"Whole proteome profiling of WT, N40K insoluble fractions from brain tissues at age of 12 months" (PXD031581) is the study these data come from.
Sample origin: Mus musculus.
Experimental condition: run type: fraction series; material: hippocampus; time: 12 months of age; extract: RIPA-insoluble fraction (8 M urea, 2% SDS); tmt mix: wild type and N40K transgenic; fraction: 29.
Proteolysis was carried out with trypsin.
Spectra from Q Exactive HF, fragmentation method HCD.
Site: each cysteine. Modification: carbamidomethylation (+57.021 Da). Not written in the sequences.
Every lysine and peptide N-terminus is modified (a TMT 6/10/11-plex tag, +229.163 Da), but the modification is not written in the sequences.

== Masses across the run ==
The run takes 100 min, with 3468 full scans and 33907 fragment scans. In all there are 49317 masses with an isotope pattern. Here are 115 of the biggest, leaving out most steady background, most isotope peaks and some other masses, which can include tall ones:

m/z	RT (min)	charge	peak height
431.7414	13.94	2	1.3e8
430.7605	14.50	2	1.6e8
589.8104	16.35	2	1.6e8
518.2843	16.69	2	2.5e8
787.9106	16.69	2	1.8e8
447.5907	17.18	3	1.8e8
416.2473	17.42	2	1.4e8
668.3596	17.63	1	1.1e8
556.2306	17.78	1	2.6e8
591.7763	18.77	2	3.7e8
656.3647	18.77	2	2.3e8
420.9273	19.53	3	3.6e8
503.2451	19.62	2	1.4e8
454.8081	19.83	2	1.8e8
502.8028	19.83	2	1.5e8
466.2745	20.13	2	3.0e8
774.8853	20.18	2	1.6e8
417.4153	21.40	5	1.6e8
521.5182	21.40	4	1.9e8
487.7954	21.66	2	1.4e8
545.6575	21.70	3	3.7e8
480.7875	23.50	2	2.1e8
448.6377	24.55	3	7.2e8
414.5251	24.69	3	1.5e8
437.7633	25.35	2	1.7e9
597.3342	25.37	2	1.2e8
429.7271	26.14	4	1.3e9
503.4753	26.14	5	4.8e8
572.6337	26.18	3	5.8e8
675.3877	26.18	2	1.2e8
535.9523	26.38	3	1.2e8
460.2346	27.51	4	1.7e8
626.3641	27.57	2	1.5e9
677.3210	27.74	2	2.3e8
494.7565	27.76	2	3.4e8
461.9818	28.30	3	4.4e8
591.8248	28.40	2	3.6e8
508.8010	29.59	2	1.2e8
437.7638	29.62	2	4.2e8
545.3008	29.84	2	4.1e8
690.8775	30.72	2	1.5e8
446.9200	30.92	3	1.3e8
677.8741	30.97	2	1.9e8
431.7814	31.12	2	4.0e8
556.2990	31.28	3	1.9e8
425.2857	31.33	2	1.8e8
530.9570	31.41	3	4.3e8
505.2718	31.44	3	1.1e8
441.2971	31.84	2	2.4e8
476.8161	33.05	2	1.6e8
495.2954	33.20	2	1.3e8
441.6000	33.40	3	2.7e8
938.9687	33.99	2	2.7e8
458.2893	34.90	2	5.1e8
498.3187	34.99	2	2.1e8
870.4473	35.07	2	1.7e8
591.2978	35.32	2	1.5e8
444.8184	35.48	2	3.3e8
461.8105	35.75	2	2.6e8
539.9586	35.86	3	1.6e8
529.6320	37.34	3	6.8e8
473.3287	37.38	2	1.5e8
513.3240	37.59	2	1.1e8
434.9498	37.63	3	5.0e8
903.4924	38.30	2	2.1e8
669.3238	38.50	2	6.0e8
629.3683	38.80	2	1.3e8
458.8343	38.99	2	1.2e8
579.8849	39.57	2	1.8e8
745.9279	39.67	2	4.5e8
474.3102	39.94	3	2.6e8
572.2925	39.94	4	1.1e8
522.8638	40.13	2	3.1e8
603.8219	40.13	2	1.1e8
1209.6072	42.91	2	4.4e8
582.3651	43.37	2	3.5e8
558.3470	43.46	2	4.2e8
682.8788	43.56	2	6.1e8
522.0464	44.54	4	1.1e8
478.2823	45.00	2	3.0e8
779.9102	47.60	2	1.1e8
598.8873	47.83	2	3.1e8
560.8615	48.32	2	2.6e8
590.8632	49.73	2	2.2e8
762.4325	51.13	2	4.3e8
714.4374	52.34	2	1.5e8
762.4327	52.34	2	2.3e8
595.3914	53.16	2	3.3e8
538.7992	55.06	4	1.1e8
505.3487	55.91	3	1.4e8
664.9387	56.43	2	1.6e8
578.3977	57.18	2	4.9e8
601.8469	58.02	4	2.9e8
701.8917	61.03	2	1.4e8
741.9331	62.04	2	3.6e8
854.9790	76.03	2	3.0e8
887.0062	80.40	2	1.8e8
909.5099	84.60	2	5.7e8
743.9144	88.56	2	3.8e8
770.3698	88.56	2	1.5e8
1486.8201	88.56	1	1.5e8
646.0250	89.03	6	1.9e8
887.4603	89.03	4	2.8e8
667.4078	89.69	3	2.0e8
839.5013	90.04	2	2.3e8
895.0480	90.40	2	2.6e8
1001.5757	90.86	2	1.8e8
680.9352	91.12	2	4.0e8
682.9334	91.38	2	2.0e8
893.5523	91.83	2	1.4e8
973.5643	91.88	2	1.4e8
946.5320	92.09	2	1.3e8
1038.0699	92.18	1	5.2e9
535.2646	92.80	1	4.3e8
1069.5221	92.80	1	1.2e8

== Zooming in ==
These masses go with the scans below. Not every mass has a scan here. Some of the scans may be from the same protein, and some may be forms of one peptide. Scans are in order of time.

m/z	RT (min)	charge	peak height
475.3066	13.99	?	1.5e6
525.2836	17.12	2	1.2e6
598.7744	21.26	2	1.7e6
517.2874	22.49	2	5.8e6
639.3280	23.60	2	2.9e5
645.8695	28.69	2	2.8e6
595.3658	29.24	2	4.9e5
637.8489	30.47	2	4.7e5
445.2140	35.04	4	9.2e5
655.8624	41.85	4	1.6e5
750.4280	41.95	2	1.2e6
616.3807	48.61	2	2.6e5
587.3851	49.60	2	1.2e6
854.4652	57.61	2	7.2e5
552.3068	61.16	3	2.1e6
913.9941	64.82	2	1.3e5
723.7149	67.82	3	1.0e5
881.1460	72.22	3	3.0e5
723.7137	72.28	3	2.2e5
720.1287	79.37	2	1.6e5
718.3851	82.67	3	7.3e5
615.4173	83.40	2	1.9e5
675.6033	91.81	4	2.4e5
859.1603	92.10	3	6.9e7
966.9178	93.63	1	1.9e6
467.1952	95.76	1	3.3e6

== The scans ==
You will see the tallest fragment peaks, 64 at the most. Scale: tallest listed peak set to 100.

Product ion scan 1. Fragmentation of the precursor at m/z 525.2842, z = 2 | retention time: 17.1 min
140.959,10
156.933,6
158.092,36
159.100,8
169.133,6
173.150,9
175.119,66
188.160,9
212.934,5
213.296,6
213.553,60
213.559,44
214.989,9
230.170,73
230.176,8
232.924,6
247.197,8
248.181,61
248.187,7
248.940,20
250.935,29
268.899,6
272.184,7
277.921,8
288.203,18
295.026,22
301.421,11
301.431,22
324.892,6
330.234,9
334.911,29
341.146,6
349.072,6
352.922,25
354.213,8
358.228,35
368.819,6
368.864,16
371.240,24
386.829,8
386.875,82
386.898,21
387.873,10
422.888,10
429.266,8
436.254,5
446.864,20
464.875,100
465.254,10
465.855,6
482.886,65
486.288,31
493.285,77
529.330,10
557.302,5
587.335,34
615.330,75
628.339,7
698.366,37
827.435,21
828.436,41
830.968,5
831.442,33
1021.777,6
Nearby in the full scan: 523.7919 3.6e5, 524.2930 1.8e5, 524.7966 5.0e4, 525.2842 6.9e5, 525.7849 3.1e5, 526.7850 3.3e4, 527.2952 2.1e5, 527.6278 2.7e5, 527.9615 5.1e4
Explained peaks: y1 +R (175.119) | y2 +I (288.203) | b1 +Q (358.228) | b2 +A (429.266) | b3 +G (486.288) | b4 +E (615.330) | y1-NH3 (158.092) | y3-CH4SO (371.240) | y5-CH4SO (557.302) | y6-CH4SO (628.339) | b5-CH4SO (698.366) | a1 (330.234) | a4 (587.335) | p-CH4SO++ (493.285) | tag ion (230.170)
Interpretation: QAGEM(+15.99)IR, probability 99%
From: Inositol monophosphatase 1 (Impa1, O55023)

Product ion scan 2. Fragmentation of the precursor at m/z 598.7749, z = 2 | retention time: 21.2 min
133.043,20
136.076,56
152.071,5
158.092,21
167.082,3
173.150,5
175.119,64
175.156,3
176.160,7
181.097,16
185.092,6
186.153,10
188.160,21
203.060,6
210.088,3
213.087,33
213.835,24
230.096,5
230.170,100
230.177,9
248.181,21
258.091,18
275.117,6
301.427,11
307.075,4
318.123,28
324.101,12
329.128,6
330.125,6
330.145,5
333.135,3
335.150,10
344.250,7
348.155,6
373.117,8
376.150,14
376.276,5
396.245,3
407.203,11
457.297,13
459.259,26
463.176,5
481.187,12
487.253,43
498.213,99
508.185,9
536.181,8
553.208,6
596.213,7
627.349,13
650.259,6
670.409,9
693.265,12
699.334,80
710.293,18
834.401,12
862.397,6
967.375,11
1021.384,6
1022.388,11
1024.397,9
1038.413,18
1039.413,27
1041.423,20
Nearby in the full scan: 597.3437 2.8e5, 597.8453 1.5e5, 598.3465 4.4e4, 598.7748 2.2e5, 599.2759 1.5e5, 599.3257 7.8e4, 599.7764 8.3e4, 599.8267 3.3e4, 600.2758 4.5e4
Explained peaks: y1 +R (175.119) | y2 +C (335.150) | y3 +Y (498.213) | y5 +PD (710.293) | b2 +PC (487.253) | b4 +PD (699.334) | b5 +Y (862.397) | y1-NH3 (158.092) | y2-NH3 (318.123) | y3-NH3 (481.187) | y4-NH3 (596.213) | y5-NH3 (693.265) | a2 (459.259) | a5 (834.401) | internal PD-CO (185.092) | internal PD (213.087) | internal CP-CO (230.096) | internal CP (258.091) | internal YC (324.101) | internal CPD (373.117) | internal PDY (376.150) | internal CPDY (536.181) | immonium C(cam) (133.043) | immonium Y (136.076) | tag ion (230.170)
Interpretation: PCPDYCR, probability 90%
From: Glypican-1 (Gpc1, Q9QZF2)

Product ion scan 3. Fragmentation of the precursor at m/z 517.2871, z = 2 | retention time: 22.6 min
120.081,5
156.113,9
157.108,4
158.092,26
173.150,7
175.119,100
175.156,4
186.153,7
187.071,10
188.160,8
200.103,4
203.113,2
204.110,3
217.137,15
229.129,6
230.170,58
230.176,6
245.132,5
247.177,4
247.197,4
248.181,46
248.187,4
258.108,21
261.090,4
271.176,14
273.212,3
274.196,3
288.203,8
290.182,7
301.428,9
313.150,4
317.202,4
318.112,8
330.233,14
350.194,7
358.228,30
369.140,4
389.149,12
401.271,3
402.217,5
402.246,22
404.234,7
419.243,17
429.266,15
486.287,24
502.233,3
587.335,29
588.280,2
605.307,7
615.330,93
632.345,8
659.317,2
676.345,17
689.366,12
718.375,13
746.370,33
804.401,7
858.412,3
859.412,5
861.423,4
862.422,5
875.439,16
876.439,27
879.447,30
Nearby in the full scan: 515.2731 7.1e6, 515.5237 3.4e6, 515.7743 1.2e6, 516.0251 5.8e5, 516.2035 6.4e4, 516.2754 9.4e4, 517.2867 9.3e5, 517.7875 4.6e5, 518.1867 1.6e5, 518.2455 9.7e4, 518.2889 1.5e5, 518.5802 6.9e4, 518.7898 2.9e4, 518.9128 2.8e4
Against scan 1, this peptide measures about 15.99 Da lighter. Recurring here: that scan's b1, b2, b3, b4, y1 and y2.
Explained peaks: y1 +R (175.119) | y2 +I (288.203) | y3 +M (419.243) | y5 +GE (605.307) | y6 +A (676.345) | b1 +Q (358.228) | b2 +A (429.266) | b3 +G (486.287) | b4 +E (615.330) | b5 +M (746.370) | y1-H2O (157.108) | y1-NH3 (158.092) | y2-NH3 (271.176) | y3-NH3 (402.217) | y5-NH3 (588.280) | y6-NH3 (659.317) | a1 (330.233) | a2 (401.271) | a4 (587.335) | a5 (718.375) | internal GE (187.071) | internal MI-CO (217.137) | internal MI (245.132) | internal AGE (258.108) | internal EM (261.090) | internal GEM (318.112) | internal AGEM (389.149) | tag ion (230.170)
Interpretation: QAGEMIR, probability 99%
From: Inositol monophosphatase 1 (Impa1, O55023)

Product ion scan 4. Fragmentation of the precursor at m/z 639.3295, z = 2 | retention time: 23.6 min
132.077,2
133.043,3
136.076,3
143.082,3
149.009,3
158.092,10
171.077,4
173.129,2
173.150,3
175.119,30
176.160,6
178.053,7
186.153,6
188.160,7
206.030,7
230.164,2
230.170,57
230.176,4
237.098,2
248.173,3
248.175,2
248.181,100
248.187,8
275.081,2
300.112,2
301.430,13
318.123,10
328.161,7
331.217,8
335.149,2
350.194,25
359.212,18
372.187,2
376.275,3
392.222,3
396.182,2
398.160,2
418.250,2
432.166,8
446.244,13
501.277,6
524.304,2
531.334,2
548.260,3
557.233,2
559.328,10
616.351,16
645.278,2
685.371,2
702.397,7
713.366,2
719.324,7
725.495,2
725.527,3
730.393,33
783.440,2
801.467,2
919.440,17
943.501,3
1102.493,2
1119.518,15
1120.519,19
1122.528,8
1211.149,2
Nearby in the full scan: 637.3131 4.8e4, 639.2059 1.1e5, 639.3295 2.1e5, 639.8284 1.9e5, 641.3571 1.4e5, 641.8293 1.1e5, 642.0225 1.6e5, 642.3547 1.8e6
Explained peaks: y1 +R (175.119) | y2 +C (335.149) | y4 +VN (548.260) | y6 +GN (719.324) | y8 +SL (919.440) | b1 +E (359.212) | b2 +S (446.244) | b3 +L (559.328) | b4 +G (616.351) | b5 +N (730.393) | b7 +VN (943.501) | y1-NH3 (158.092) | y2-NH3 (318.123) | y3-NH3 (432.166) | y5-NH3 (645.278) | b5-NH3 (713.366) | a1 (331.217) | a2 (418.250) | a3 (531.334) | a5 (702.397) | internal NVN (328.161) | internal SLGN (372.187) | immonium C(cam) (133.043) | tag ion (230.170)
Interpretation: ESLGNVNCR, probability 99%
From: Kinesin-like protein KIF26B (Kif26b, Q7TNC6)

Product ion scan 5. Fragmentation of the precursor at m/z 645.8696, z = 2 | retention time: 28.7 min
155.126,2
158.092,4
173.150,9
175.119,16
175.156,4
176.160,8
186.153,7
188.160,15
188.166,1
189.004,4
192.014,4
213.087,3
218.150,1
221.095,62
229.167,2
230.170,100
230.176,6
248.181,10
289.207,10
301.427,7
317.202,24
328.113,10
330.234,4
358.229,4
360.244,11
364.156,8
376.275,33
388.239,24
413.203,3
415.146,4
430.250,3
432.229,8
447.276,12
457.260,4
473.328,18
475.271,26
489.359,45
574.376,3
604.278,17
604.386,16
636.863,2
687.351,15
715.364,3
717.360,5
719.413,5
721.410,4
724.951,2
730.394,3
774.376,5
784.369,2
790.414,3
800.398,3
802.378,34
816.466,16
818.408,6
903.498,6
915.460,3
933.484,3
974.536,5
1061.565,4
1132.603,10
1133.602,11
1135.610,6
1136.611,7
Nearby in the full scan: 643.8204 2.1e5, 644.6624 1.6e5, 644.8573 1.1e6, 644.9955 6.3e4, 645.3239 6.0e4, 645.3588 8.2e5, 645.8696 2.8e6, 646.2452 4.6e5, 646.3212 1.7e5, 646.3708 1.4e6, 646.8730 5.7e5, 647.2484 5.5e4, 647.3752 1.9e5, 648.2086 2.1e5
Explained peaks: y1 +K (376.275) | y2 +I (489.359) | y3 +D (604.386) | y4 +D (719.413) | y5 +P (816.466) | y6 +S (903.498) | y7 +A (974.536) | b1 +S (317.202) | b2 +A (388.239) | b3 +S (475.271) | b5 +PD (687.351) | b6 +D (802.378) | b7 +I (915.460) | b3-H2O (457.260) | b6-H2O (784.369) | a1 (289.207) | a2 (360.244) | a3 (447.276) | p-H2O++ (636.863) | internal PD (213.087) | internal PDD (328.113) | internal SPDD (415.146) | tag ion (230.170)
Interpretation: SASPDDIK, probability 99%
From: DnaJ homolog subfamily B member 2 (Dnajb2, Q9QYI5)

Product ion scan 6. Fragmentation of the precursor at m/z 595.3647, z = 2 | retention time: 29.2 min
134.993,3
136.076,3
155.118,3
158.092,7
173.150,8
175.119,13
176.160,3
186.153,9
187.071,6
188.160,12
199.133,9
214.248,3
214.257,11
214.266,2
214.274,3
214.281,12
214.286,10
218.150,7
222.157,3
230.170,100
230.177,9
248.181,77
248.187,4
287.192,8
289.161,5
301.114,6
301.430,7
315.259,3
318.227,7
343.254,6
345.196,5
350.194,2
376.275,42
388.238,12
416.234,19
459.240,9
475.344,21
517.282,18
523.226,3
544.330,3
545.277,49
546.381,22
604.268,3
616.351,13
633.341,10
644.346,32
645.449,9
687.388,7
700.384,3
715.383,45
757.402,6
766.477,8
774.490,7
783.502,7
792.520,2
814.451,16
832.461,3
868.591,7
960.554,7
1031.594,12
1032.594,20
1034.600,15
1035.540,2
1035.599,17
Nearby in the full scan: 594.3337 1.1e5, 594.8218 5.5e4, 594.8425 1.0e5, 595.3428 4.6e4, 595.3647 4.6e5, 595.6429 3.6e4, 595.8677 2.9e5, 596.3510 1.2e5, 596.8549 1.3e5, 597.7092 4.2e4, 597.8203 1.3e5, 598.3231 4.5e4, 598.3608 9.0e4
Explained peaks: y1 +K (376.275) | y2 +V (475.344) | y3 +A (546.381) | y4 +V (645.449) | y5 +E (774.490) | b1 +G (287.192) | b2 +E (416.234) | b3 +E (545.277) | b4 +V (644.346) | b5 +A (715.383) | b6 +V (814.451) | a2 (388.238) | a3 (517.282) | a4 (616.351) | a5 (687.388) | tag ion (230.170)
Interpretation: GEEVAVK, probability 99%
From: Lamin-B2 (Lmnb2, P21619) (or a close relative)

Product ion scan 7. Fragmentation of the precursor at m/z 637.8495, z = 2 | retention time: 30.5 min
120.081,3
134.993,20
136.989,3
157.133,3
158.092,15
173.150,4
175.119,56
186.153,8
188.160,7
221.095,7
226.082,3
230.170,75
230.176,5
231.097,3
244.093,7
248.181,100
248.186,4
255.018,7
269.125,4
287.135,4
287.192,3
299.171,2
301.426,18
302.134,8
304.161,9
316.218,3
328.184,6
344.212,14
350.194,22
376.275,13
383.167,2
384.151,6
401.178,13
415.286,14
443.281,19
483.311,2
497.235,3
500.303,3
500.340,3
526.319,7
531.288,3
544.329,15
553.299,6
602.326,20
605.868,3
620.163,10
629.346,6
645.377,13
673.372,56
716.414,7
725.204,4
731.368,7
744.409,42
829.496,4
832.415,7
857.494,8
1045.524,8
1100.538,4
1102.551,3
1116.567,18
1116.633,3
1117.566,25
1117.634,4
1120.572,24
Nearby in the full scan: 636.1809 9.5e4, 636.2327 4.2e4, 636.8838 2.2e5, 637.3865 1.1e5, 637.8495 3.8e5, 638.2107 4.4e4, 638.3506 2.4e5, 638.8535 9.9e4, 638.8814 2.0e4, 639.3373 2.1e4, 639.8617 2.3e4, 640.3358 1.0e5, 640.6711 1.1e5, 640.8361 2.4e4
Explained peaks: y1 +R (175.119) | y2 +E (304.161) | y4 +LN (531.288) | y5 +A (602.326) | y6 +E (731.368) | y7 +T (832.415) | b1 +G (287.192) | b2 +G (344.212) | b3 +V (443.281) | b4 +T (544.329) | b5 +E (673.372) | b6 +A (744.409) | b7 +L (857.494) | y1-NH3 (158.092) | y2-NH3 (287.135) | y3-NH3 (401.178) | b4-H2O (526.319) | a2 (316.218) | a3 (415.286) | a5 (645.377) | a6 (716.414) | a7 (829.496) | internal ALN (299.171) | internal TEA (302.134) | tag ion (230.170)
Interpretation: GGVTEALNER, probability 99%
From: Serine/threonine-protein kinase RIO3 (Riok3, Q9DBU3)

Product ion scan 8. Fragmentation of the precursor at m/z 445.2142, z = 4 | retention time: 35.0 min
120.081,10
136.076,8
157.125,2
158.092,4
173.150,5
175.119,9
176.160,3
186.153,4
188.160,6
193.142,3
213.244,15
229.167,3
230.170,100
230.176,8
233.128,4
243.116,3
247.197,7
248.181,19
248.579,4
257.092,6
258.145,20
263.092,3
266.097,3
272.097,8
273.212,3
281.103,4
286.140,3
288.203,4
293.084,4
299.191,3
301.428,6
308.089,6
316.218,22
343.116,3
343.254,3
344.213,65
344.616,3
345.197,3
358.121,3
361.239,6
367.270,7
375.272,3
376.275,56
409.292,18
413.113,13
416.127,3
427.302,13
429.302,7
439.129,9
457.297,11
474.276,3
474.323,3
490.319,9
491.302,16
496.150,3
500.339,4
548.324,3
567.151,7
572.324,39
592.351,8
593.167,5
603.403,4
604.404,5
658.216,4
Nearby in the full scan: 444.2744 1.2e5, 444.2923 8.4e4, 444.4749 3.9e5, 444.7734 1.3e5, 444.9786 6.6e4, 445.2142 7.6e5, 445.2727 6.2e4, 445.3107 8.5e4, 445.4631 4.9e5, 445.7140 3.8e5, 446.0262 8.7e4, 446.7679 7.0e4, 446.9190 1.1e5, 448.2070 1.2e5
Explained peaks: none made
Interpretation: unidentified

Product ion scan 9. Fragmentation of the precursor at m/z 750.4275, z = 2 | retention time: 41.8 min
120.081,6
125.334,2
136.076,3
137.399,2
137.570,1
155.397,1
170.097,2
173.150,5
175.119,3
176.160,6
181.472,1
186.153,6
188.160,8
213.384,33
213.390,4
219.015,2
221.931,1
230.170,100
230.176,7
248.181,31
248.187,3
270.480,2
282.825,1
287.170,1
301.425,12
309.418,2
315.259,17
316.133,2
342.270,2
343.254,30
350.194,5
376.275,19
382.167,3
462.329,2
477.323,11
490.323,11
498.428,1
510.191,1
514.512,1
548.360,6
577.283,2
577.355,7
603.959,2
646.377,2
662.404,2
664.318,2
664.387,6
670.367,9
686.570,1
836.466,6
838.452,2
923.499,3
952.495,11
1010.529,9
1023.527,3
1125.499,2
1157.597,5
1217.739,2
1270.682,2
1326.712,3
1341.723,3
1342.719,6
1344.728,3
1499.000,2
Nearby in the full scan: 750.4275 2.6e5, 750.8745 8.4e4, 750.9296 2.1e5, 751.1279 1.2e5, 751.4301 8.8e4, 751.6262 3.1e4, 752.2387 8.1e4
Explained peaks: y1 +K (376.275) | y2 +T (477.323) | y3 +A (548.360) | y4 +N (662.404) | y6 +SS (836.466) | y7 +S (923.499) | y8 +S (1010.529) | y9 +F (1157.597) | b1 +L (343.254) | b2 +F (490.323) | b3 +S (577.355) | b4 +S (664.387) | b6 +SS (838.452) | b7 +N (952.495) | b8 +A (1023.527) | b4-H2O (646.377) | a1 (315.259) | a2 (462.329) | immonium F (120.081) | tag ion (230.170)
Interpretation: LFSSSSNATK, probability 99%
From: C-Jun-amino-terminal kinase-interacting protein 4 (Spag9, Q58A65)

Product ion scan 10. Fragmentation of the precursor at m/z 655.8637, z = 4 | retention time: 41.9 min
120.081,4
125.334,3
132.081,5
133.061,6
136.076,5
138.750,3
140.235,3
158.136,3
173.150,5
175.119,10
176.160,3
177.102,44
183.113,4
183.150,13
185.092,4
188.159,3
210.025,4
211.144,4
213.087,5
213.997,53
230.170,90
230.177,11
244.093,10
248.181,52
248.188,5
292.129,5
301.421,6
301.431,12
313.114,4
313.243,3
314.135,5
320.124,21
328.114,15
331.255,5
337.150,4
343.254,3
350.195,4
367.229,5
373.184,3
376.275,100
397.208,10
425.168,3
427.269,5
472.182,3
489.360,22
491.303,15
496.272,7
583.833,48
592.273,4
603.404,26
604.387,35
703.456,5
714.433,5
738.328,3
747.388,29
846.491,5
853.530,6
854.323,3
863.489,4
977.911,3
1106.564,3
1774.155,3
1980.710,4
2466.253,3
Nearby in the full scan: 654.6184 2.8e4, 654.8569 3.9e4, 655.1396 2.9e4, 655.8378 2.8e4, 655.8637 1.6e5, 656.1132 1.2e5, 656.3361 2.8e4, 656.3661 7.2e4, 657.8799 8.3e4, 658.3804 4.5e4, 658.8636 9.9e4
Explained peaks: y1 +K (376.275) | y2 +I (489.360) | y3 +N (603.404) | y5 +DQ (846.491) | b1 +H (367.229) | b2 +E (496.272) | b3 +K (853.530) | b3++ (427.269) | b6++ +PTD (583.833) | b9++ +PDD (747.388) | y4-NH3 (714.433) | internal PTD (314.135) | internal DPD (328.114) | internal DPLA (397.208) | internal PDDP (425.168) | tag ion (230.170)
Interpretation: HEKPTDPDDPLADQNIK, probability 99%
From: Pre-mRNA-splicing factor RBM22 (Rbm22, Q8BHS3)

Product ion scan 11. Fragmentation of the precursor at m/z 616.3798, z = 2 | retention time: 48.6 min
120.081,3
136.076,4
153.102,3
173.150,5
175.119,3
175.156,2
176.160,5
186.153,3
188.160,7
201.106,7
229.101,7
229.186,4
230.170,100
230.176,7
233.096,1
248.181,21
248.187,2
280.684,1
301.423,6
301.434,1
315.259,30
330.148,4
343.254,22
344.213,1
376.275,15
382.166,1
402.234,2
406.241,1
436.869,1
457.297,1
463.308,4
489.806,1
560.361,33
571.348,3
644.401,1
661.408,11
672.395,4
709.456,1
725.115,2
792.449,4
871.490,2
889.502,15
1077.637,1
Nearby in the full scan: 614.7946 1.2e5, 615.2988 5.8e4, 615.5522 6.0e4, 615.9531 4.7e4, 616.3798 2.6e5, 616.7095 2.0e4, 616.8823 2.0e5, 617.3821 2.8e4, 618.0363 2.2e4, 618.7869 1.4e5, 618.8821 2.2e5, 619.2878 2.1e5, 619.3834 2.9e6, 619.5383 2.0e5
Explained peaks: y1 +K (376.275) | y2 +S (463.308) | y3 +P (560.361) | y4 +T (661.408) | y5 +M (792.449) | y6 +P (889.502) | b1 +L (343.254) | b3 +PM (571.348) | b4 +T (672.395) | y6-H2O (871.490) | a1 (315.259) | a4 (644.401) | internal PM-CO (201.106) | internal PM (229.101) | internal MT (233.096) | internal PMT (330.148) | tag ion (230.170)
Interpretation: LPMTPSK, probability 99%
From: RNA polymerase II-associated protein 1 (Rpap1, Q80TE0)

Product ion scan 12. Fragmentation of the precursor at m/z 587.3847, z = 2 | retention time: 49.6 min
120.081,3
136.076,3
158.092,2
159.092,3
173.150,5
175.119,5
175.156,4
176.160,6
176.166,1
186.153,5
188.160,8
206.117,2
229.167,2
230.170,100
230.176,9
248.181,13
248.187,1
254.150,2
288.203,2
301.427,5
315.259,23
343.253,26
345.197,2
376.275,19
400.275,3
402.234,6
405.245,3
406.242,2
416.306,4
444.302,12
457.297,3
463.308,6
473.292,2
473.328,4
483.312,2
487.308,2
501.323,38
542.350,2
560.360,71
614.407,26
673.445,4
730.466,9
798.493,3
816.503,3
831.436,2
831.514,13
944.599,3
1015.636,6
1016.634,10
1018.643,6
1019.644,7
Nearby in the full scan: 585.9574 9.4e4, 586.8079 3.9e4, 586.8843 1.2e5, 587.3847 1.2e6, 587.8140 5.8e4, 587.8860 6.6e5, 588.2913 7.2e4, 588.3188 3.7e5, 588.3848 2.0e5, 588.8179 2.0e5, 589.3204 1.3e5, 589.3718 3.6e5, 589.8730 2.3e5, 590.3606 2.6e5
Explained peaks: y1 +K (376.275) | y2 +S (463.308) | y3 +P (560.360) | y4 +L (673.445) | y5 +G (730.466) | y6 +T (831.514) | b1 +L (343.253) | b2 +T (444.302) | b3 +G (501.323) | b4 +L (614.407) | b6 +PS (798.493) | y3-H2O (542.350) | b3-H2O (483.312) | a1 (315.259) | a2 (416.306) | a3 (473.328) | tag ion (230.170)
Interpretation: LTGLPSK, probability 99%
From: Tyrosine-protein phosphatase non-receptor type 2 (Ptpn2, Q06180)

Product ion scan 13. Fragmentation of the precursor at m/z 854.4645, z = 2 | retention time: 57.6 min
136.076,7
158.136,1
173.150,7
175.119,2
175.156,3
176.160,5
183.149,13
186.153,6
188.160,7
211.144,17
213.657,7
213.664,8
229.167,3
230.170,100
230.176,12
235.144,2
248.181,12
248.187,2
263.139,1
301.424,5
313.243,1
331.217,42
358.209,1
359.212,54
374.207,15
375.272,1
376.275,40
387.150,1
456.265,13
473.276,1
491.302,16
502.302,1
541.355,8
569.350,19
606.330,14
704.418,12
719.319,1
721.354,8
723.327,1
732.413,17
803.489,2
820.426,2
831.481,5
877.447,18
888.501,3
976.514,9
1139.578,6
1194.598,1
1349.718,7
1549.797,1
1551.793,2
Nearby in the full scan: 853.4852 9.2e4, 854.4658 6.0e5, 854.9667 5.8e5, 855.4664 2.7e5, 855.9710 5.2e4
Explained peaks: y1 +K (376.275) | y2 +D (491.302) | y3 +D (606.330) | y4 +D (721.354) | y5 +V (820.426) | y6 +G (877.447) | y7 +V (976.514) | y8 +Y (1139.578) | y10 +PL (1349.718) | b1 +E (359.212) | b2 +P (456.265) | b3 +L (569.350) | b4 +Y (732.413) | b5 +V (831.481) | b6 +G (888.501) | a1 (331.217) | a3 (541.355) | a4 (704.418) | a5 (803.489) | internal PL-CO (183.149) | internal PL (211.144) | internal YV-CO (235.144) | internal YV (263.139) | internal PLY (374.207) | internal GVDD (387.150) | internal PLYV (473.276) | immonium Y (136.076) | tag ion (230.170)
Interpretation: EPLYVGVDDDK, probability 99%
From: ATP-dependent RNA helicase DDX18 (Ddx18, Q8K363)

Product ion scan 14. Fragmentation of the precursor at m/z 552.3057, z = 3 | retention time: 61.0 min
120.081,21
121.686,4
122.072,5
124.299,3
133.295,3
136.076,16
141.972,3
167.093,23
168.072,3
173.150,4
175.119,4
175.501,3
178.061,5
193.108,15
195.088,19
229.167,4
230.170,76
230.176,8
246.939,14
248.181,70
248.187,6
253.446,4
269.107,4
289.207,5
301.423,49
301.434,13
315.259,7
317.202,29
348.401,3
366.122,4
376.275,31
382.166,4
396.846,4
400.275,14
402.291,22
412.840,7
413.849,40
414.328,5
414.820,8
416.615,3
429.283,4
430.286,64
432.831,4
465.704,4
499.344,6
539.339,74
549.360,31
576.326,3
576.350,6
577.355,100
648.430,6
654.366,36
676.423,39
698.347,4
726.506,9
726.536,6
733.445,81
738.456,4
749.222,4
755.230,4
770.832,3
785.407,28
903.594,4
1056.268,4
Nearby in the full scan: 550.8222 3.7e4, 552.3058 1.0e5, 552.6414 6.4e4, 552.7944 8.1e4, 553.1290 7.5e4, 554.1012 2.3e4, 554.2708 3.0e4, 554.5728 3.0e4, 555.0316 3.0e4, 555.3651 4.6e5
Explained peaks: y1 +K (376.275) | y2 +Y (539.339) | y3 +D (654.366) | y4 +M (785.407) | b1 +S (317.202) | b2 +L (430.286) | b3 +F (577.355) | b4 +V (676.423) | b5 +G (733.445) | a1 (289.207) | a2 (402.291) | a3 (549.360) | a4 (648.430) | internal GH-CO (167.093) | internal GH (195.088) | internal HM (269.107) | immonium F (120.081) | immonium Y (136.076) | tag ion (230.170)
Interpretation: SLFVGHMDYK, probability 99%
From: GTP-binding protein 4 (Gtpbp4, Q99ME9)

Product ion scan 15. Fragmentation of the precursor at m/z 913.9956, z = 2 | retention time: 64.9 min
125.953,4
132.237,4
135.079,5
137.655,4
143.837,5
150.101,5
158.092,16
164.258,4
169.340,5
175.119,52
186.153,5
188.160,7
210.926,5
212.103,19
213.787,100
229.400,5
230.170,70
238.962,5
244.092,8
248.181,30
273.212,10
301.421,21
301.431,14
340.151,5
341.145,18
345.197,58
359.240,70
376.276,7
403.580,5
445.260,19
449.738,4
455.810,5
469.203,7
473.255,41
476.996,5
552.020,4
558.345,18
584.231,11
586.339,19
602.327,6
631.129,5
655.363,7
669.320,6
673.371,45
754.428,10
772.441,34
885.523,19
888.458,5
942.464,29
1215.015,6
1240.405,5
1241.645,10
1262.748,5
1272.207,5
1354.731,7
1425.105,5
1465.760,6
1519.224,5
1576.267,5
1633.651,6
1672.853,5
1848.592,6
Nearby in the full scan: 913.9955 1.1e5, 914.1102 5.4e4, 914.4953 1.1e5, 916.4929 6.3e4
Explained peaks: y1 +R (175.119) | y3 +LA (359.240) | y5 +QD (602.327) | y8 +PNE (942.464) | y11 +SVL (1241.645) | y12 +I (1354.731) | b1 +D (345.197) | b2 +Q (473.255) | b3 +I (586.339) | b4 +S (673.371) | b5 +V (772.441) | b6 +L (885.523) | y1-NH3 (158.092) | y13-NH3 (1465.760) | b4-H2O (655.363) | b5-H2O (754.428) | a2 (445.260) | a3 (558.345) | internal PN (212.103) | internal NE (244.092) | internal PNE (341.145) | internal PNEQ (469.203) | internal PNEQD (584.231) | tag ion (230.170)
Interpretation: DQISVLPNEQDLAR, probability 99%
From: C-Jun-amino-terminal kinase-interacting protein 4 (Spag9, Q58A65)

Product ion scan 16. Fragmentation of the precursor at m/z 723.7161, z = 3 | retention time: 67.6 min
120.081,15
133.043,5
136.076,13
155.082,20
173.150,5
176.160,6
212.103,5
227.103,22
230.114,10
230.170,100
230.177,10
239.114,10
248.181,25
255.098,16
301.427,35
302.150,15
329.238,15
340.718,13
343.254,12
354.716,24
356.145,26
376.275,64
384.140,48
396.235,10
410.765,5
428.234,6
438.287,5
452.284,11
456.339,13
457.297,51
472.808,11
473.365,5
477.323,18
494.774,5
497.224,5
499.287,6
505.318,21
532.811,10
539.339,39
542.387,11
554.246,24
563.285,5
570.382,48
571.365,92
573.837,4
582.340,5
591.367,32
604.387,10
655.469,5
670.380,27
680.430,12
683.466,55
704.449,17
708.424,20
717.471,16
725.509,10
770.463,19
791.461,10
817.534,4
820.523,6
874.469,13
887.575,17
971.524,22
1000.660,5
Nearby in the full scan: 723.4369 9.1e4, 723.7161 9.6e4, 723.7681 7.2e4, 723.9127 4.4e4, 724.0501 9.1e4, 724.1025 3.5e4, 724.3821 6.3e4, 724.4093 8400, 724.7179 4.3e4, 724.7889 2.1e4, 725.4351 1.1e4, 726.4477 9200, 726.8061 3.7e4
Explained peaks: y1 +K (376.275) | y2 +Y (539.339) | y3 +M (670.380) | y5 +GF (874.469) | y6 +P (971.524) | b1 +L (343.254) | b2 +L (456.339) | b3 +D (571.365) | b4 +H (708.424) | b4++ (354.716) | b5++ +M(+15.99) (428.234) | b5-CH4SO (791.461) | a4 (680.430) | internal PGF (302.150) | immonium F (120.081) | immonium Y (136.076) | tag ion (230.170)
Interpretation: LLDHM(+15.99)QNTPGFMYK, probability 99%
From: ATP-dependent RNA helicase DDX18 (Ddx18, Q8K363)
Another precursor seems to contribute: VQLLHTQNTSLINTK, charge 3, m/z 723.43; its peaks: b2 (457.297) | y2 (477.323) | b3 (570.382) | y3 (591.367) | b4 (683.466) | y4 (704.449) | y5 (817.534) | b5 (820.523)

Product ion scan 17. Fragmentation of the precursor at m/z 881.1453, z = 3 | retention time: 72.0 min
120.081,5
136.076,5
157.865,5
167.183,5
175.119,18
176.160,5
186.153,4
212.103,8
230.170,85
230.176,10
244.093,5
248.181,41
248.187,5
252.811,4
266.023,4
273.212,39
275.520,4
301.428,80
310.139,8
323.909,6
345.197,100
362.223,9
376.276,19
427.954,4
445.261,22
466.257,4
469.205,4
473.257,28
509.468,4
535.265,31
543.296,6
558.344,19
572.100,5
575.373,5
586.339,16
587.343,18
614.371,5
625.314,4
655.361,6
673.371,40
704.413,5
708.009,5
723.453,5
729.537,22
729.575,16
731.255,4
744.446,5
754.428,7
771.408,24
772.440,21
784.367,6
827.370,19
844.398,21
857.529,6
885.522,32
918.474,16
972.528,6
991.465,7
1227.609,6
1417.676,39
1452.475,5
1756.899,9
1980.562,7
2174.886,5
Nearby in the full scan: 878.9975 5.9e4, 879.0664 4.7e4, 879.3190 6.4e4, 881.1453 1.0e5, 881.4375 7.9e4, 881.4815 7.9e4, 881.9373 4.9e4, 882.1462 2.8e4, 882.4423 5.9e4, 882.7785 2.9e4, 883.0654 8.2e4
Compared with scan 15, this peptide measures about 814.44 Da heavier. The peaks in common include that scan's b1, b2, b3, b4, b5 and b6. Moved by the same mass: scan 15's y8 to 1756.899 (y13 here).
Explained peaks: y1 +K (376.276) | y3 +AQ (575.373) | y4 +E (704.413) | y8++ (587.343) | y13 (1756.899) | b1 +D (345.197) | b2 +Q (473.257) | b3 +I (586.339) | b4 +S (673.371) | b5 +V (772.440) | b6 +L (885.522) | y6-NH3 (972.528) | b4-H2O (655.361) | b5-H2O (754.428) | a2 (445.261) | a3 (558.344) | a5 (744.446) | a6 (857.529) | internal PNEQ (469.205) | tag ion (230.170)
Interpretation: DQISVLPNEQDLAREEAQK, probability 99%
From: C-Jun-amino-terminal kinase-interacting protein 4 (Spag9, Q58A65)
Another precursor seems to contribute: DPTVEFPPDLCSR, charge 2, m/z 881.44; its peaks: y1 (175.119) | y4 (535.265) | b3 (543.296) | b5 (771.408) | y7 (844.398) | b6 (918.474) | y8 (991.465) | b9 (1227.609) | y12 (1417.676)

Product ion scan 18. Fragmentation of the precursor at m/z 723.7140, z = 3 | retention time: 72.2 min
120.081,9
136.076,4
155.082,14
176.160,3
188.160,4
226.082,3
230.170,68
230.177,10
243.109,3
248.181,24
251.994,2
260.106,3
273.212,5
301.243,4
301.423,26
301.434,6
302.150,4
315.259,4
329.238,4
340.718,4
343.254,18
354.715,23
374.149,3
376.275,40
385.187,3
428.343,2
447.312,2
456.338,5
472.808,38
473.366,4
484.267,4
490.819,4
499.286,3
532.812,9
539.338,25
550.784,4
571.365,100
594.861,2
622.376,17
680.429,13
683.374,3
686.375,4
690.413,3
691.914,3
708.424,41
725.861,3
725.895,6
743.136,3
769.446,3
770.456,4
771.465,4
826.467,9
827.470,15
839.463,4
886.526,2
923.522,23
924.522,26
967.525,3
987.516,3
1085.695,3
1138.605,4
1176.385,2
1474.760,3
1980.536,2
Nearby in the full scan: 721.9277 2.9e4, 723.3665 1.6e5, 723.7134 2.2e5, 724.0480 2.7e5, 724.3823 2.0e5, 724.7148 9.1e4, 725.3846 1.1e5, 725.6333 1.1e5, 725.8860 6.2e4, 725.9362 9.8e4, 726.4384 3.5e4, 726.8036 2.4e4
The same precursor as scan 16, but 5 min later. A modification may sit on another residue here, which would move the fragments between the two sites. Shared peaks include scan 16's b1, b2, b3, b4, b4++, y1 and y2.
Explained peaks: y1 +K (376.275) | y2 +Y (539.338) | y3 +M(+15.99) (686.375) | y6 +PGF (987.516) | b1 +L (343.254) | b2 +L (456.338) | b3 +D (571.365) | b4 +H (708.424) | b4++ (354.715) | b5 +M (839.463) | b6 +Q (967.525) | b6++ (484.267) | y3-CH4SO (622.376) | y4-CH4SO (769.446) | y5-CH4SO (826.467) | y6-CH4SO (923.522) | y8-CH4SO (1138.605) | b4-H2O (690.413) | a1 (315.259) | a2 (428.343) | a4 (680.429) | internal PG (155.082) | internal QN (243.109) | internal MQ (260.106) | internal PGF (302.150) | internal MQN (374.149) | immonium F (120.081) | immonium Y (136.076) | tag ion (230.170) | y6-CH4SO isotope (924.522)
Interpretation: LLDHMQNTPGFM(+15.99)YK, probability 99%
From: ATP-dependent RNA helicase DDX18 (Ddx18, Q8K363)

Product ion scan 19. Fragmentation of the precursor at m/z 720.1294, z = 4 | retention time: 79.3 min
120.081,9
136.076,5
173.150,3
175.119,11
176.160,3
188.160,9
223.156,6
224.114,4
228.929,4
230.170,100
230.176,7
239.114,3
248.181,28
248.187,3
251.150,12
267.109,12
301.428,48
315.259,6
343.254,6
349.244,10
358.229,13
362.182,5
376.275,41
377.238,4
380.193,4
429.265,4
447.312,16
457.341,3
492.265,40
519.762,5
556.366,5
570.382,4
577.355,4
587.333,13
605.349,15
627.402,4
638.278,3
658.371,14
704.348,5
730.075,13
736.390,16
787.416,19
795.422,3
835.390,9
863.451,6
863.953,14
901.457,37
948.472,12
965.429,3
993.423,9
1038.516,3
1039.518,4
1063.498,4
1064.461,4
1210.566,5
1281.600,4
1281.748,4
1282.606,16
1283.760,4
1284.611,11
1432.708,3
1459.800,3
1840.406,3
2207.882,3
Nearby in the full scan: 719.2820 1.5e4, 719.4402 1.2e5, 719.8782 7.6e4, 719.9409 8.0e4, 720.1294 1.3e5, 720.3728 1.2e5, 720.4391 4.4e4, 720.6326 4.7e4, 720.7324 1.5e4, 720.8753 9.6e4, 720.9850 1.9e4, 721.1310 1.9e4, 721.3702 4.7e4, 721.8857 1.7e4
Explained peaks: y1 +K (376.275) | y11 (1459.800) | y13++ +HE (863.451) | b1 +Q (358.229) | b2 +A (429.265) | b4 +SA (587.333) | b5 +A (658.371) | b6 +E (787.416) | b7 +N (901.457) | b8 +H (1038.516) | b8++ (519.762) | internal IHE-H2O (362.182) | internal IHE (380.193) | tag ion (230.170) | y13++ isotope (863.953) | b8 isotope (1039.518)
Interpretation: QASAAENHIHELEEALAGERDK picked at isotope +1, probability 90%
From: Lamin-B2 (Lmnb2, P21619)

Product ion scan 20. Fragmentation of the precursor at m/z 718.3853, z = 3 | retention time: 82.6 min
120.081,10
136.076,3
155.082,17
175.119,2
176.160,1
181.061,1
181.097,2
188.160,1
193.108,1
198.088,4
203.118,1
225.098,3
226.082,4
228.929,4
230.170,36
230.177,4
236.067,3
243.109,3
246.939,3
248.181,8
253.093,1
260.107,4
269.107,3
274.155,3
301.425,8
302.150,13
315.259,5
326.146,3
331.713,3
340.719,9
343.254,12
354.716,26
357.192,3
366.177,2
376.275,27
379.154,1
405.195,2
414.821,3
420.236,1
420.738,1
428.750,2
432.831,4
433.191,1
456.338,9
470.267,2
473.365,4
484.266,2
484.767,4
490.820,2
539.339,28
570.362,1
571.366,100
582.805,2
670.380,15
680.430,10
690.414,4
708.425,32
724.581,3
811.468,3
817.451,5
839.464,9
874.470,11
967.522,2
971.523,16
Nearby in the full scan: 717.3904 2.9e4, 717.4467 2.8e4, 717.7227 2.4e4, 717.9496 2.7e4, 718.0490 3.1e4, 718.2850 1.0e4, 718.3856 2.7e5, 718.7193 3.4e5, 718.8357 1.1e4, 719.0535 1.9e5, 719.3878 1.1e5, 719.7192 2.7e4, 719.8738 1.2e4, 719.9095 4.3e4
Relative to scan 18, the neutral mass is about 15.99 Da lighter. Recurring here: that scan's b3, b4, b4++, b5, b6, b6++, y1 and y2. Shifted by that mass: that scan's y3 to 670.380, y6 to 971.523.
Explained peaks: y1 +K (376.275) | y2 +Y (539.339) | y3 +M (670.380) | y4 +F (817.451) | y5 +G (874.470) | y6 +P (971.523) | b1 +L (343.254) | b2 +L (456.338) | b3 +D (571.366) | b4 +H (708.425) | b4++ (354.716) | b5 +M (839.464) | b5++ (420.236) | b6 +Q (967.522) | b6++ (484.266) | b4-H2O (690.414) | b8-H2O++ (582.805) | a1 (315.259) | a4 (680.430) | a5 (811.468) | internal PG (155.082) | internal DH-CO (225.098) | internal QN (243.109) | internal DH (253.093) | internal MQ (260.107) | internal HM (269.107) | internal PGF (302.150) | internal LDH (366.177) | internal PGFM (433.191) | immonium F (120.081) | immonium Y (136.076) | tag ion (230.170) | b5++ isotope (420.738)
Interpretation: LLDHMQNTPGFMYK, probability 99%
From: ATP-dependent RNA helicase DDX18 (Ddx18, Q8K363)

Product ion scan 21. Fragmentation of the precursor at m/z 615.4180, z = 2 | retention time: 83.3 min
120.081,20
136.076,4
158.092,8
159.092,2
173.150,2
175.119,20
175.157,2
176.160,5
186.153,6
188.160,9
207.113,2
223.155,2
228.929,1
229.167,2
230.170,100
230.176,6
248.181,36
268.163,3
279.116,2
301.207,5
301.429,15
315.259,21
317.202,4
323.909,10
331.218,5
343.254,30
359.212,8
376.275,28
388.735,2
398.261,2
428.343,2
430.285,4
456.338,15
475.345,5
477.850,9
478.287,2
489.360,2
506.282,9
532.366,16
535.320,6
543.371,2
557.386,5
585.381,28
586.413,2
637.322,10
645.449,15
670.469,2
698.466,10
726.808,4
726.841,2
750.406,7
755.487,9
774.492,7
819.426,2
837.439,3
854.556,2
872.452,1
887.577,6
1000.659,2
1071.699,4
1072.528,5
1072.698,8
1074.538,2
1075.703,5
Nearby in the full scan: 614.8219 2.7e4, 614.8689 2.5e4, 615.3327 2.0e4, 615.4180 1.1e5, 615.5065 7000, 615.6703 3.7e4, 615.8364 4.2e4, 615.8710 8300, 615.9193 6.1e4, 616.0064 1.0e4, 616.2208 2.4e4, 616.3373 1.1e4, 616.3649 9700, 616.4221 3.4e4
Explained peaks: y1 +K (376.275) | y2 +V (475.345) | y3 +G (532.366) | y4 +L (645.449) | y5 +E (774.492) | y6 +L (887.577) | b1 +L (343.254) | b2 +L (456.338) | b3 +E (585.381) | b4 +L (698.466) | b5 +G (755.487) | b6 +V (854.556) | a1 (315.259) | a2 (428.343) | a3 (557.386) | a4 (670.469) | tag ion (230.170)
Interpretation: LLELGVK, probability 90%

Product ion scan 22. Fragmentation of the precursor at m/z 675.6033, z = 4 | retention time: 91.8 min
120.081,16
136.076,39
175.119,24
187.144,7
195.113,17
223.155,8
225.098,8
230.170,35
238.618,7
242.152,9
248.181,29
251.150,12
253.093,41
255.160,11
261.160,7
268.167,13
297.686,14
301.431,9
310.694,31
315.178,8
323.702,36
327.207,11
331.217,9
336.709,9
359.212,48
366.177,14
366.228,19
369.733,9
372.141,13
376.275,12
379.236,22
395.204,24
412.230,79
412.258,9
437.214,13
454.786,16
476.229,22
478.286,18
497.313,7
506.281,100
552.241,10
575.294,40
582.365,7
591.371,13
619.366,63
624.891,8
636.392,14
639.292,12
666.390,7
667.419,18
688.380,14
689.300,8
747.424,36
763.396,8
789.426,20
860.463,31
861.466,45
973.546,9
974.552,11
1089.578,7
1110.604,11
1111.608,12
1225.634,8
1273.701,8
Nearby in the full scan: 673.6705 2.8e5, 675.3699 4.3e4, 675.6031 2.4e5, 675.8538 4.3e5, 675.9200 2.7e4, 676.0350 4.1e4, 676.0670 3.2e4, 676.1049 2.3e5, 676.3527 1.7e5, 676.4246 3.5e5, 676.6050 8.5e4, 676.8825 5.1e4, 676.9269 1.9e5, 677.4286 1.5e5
Explained peaks: y1 +R (175.119) | y4 +PGM(+15.99) (476.229) | y4++ (238.618) | y5 +Y (639.292) | b1 +E (359.212) | b2 +F (506.281) | b3 +L (619.366) | b4 +Q (747.424) | b5 +N (861.466) | b6 +L (974.552) | b7 +D (1089.578) | b9 +AL (1273.701) | b11++ +HD (763.396) | y3-CH4SO (315.178) | y4-CH4SO (412.230) | y5-CH4SO (575.294) | y6-CH4SO (688.380) | y7-CH4SO (789.426) | y8-CH4SO (860.463) | y9-CH4SO (973.546) | y10-CH4SO (1110.604) | y11-CH4SO (1225.634) | a1 (331.217) | a2 (478.286) | a3 (591.371) | internal LHD (366.177) | internal DALH (437.214) | immonium F (120.081) | immonium Y (136.076) | tag ion (230.170) | y10-CH4SO isotope (1111.608)
Interpretation: EFLQNLDALHDHLATIYPGM(+15.99)R, probability 99%
From: Guanylate cyclase soluble subunit beta-1 (Gucy1b1, O54865)

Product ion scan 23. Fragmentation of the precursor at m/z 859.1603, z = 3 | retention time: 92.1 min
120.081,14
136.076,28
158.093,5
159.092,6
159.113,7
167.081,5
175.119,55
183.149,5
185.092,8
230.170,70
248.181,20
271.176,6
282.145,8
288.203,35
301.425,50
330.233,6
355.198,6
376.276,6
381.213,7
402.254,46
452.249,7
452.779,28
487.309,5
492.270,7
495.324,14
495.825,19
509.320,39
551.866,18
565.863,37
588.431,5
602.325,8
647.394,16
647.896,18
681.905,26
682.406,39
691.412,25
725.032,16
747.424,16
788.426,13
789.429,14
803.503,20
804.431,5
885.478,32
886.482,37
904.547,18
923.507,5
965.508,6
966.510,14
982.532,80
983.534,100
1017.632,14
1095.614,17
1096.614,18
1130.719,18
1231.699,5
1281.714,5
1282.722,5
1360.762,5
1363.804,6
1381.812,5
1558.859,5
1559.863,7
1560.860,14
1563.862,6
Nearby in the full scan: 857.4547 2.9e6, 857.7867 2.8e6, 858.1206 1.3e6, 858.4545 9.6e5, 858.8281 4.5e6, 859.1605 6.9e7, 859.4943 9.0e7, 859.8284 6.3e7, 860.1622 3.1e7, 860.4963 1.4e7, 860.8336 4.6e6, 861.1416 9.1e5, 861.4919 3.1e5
Explained peaks: none made
Interpretation: none found

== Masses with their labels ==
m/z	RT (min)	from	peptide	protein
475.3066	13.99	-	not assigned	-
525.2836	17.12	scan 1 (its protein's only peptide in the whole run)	QAGEM(+15.99)IR	Impa1 (rests on one peptide)
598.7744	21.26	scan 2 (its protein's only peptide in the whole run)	PCPDYCR	Gpc1 (rests on one peptide)
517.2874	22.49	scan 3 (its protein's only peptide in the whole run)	QAGEMIR	Impa1 (rests on one peptide)
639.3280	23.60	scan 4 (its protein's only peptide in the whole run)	ESLGNVNCR	Kif26b (rests on one peptide)
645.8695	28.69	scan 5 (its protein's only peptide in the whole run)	SASPDDIK	Dnajb2 (rests on one peptide)
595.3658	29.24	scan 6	GEEVAVK	Lmnb2 (or a close relative)
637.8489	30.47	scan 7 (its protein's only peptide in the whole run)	GGVTEALNER	Riok3 (rests on one peptide)
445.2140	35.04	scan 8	not assigned	-
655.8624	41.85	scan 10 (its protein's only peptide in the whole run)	HEKPTDPDDPLADQNIK	Rbm22 (rests on one peptide)
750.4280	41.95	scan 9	LFSSSSNATK	Spag9
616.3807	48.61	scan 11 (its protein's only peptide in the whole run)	LPMTPSK	Rpap1 (rests on one peptide)
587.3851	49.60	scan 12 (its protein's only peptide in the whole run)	LTGLPSK	Ptpn2 (rests on one peptide)
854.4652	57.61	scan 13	EPLYVGVDDDK	Ddx18
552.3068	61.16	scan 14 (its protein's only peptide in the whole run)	SLFVGHMDYK	Gtpbp4 (rests on one peptide)
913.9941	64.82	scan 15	DQISVLPNEQDLAR	Spag9
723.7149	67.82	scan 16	LLDHM(+15.99)QNTPGFMYK	Ddx18
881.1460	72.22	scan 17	DQISVLPNEQDLAREEAQK	Spag9
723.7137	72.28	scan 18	LLDHMQNTPGFM(+15.99)YK	Ddx18
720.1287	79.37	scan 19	QASAAENHIHELEEALAGERDK picked at isotope +1	Lmnb2
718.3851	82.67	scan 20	LLDHMQNTPGFMYK	Ddx18
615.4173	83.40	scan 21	LLELGVK	-
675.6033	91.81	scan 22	EFLQNLDALHDHLATIYPGM(+15.99)R	Gucy1b1
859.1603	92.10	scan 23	not assigned	-
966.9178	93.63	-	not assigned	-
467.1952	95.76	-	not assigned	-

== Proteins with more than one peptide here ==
- Scans 6 and 19: 2 peptides of Lamin-B2 (Lmnb2, P21619). These scans cover residues 305-326 and 545-551 of its 596 residues. 1 of the peptides could also come from a close relative.
- Scans 9, 15 and 17: 3 peptides of C-Jun-amino-terminal kinase-interacting protein 4 (Spag9, Q58A65). These scans cover residues 559-568 and 946-964 of its 1321 residues.
- Scans 13, 16, 18 and 20: 2 peptides of ATP-dependent RNA helicase DDX18 (Ddx18, Q8K363). These scans cover residues 302-315 and 372-382 of its 660 residues.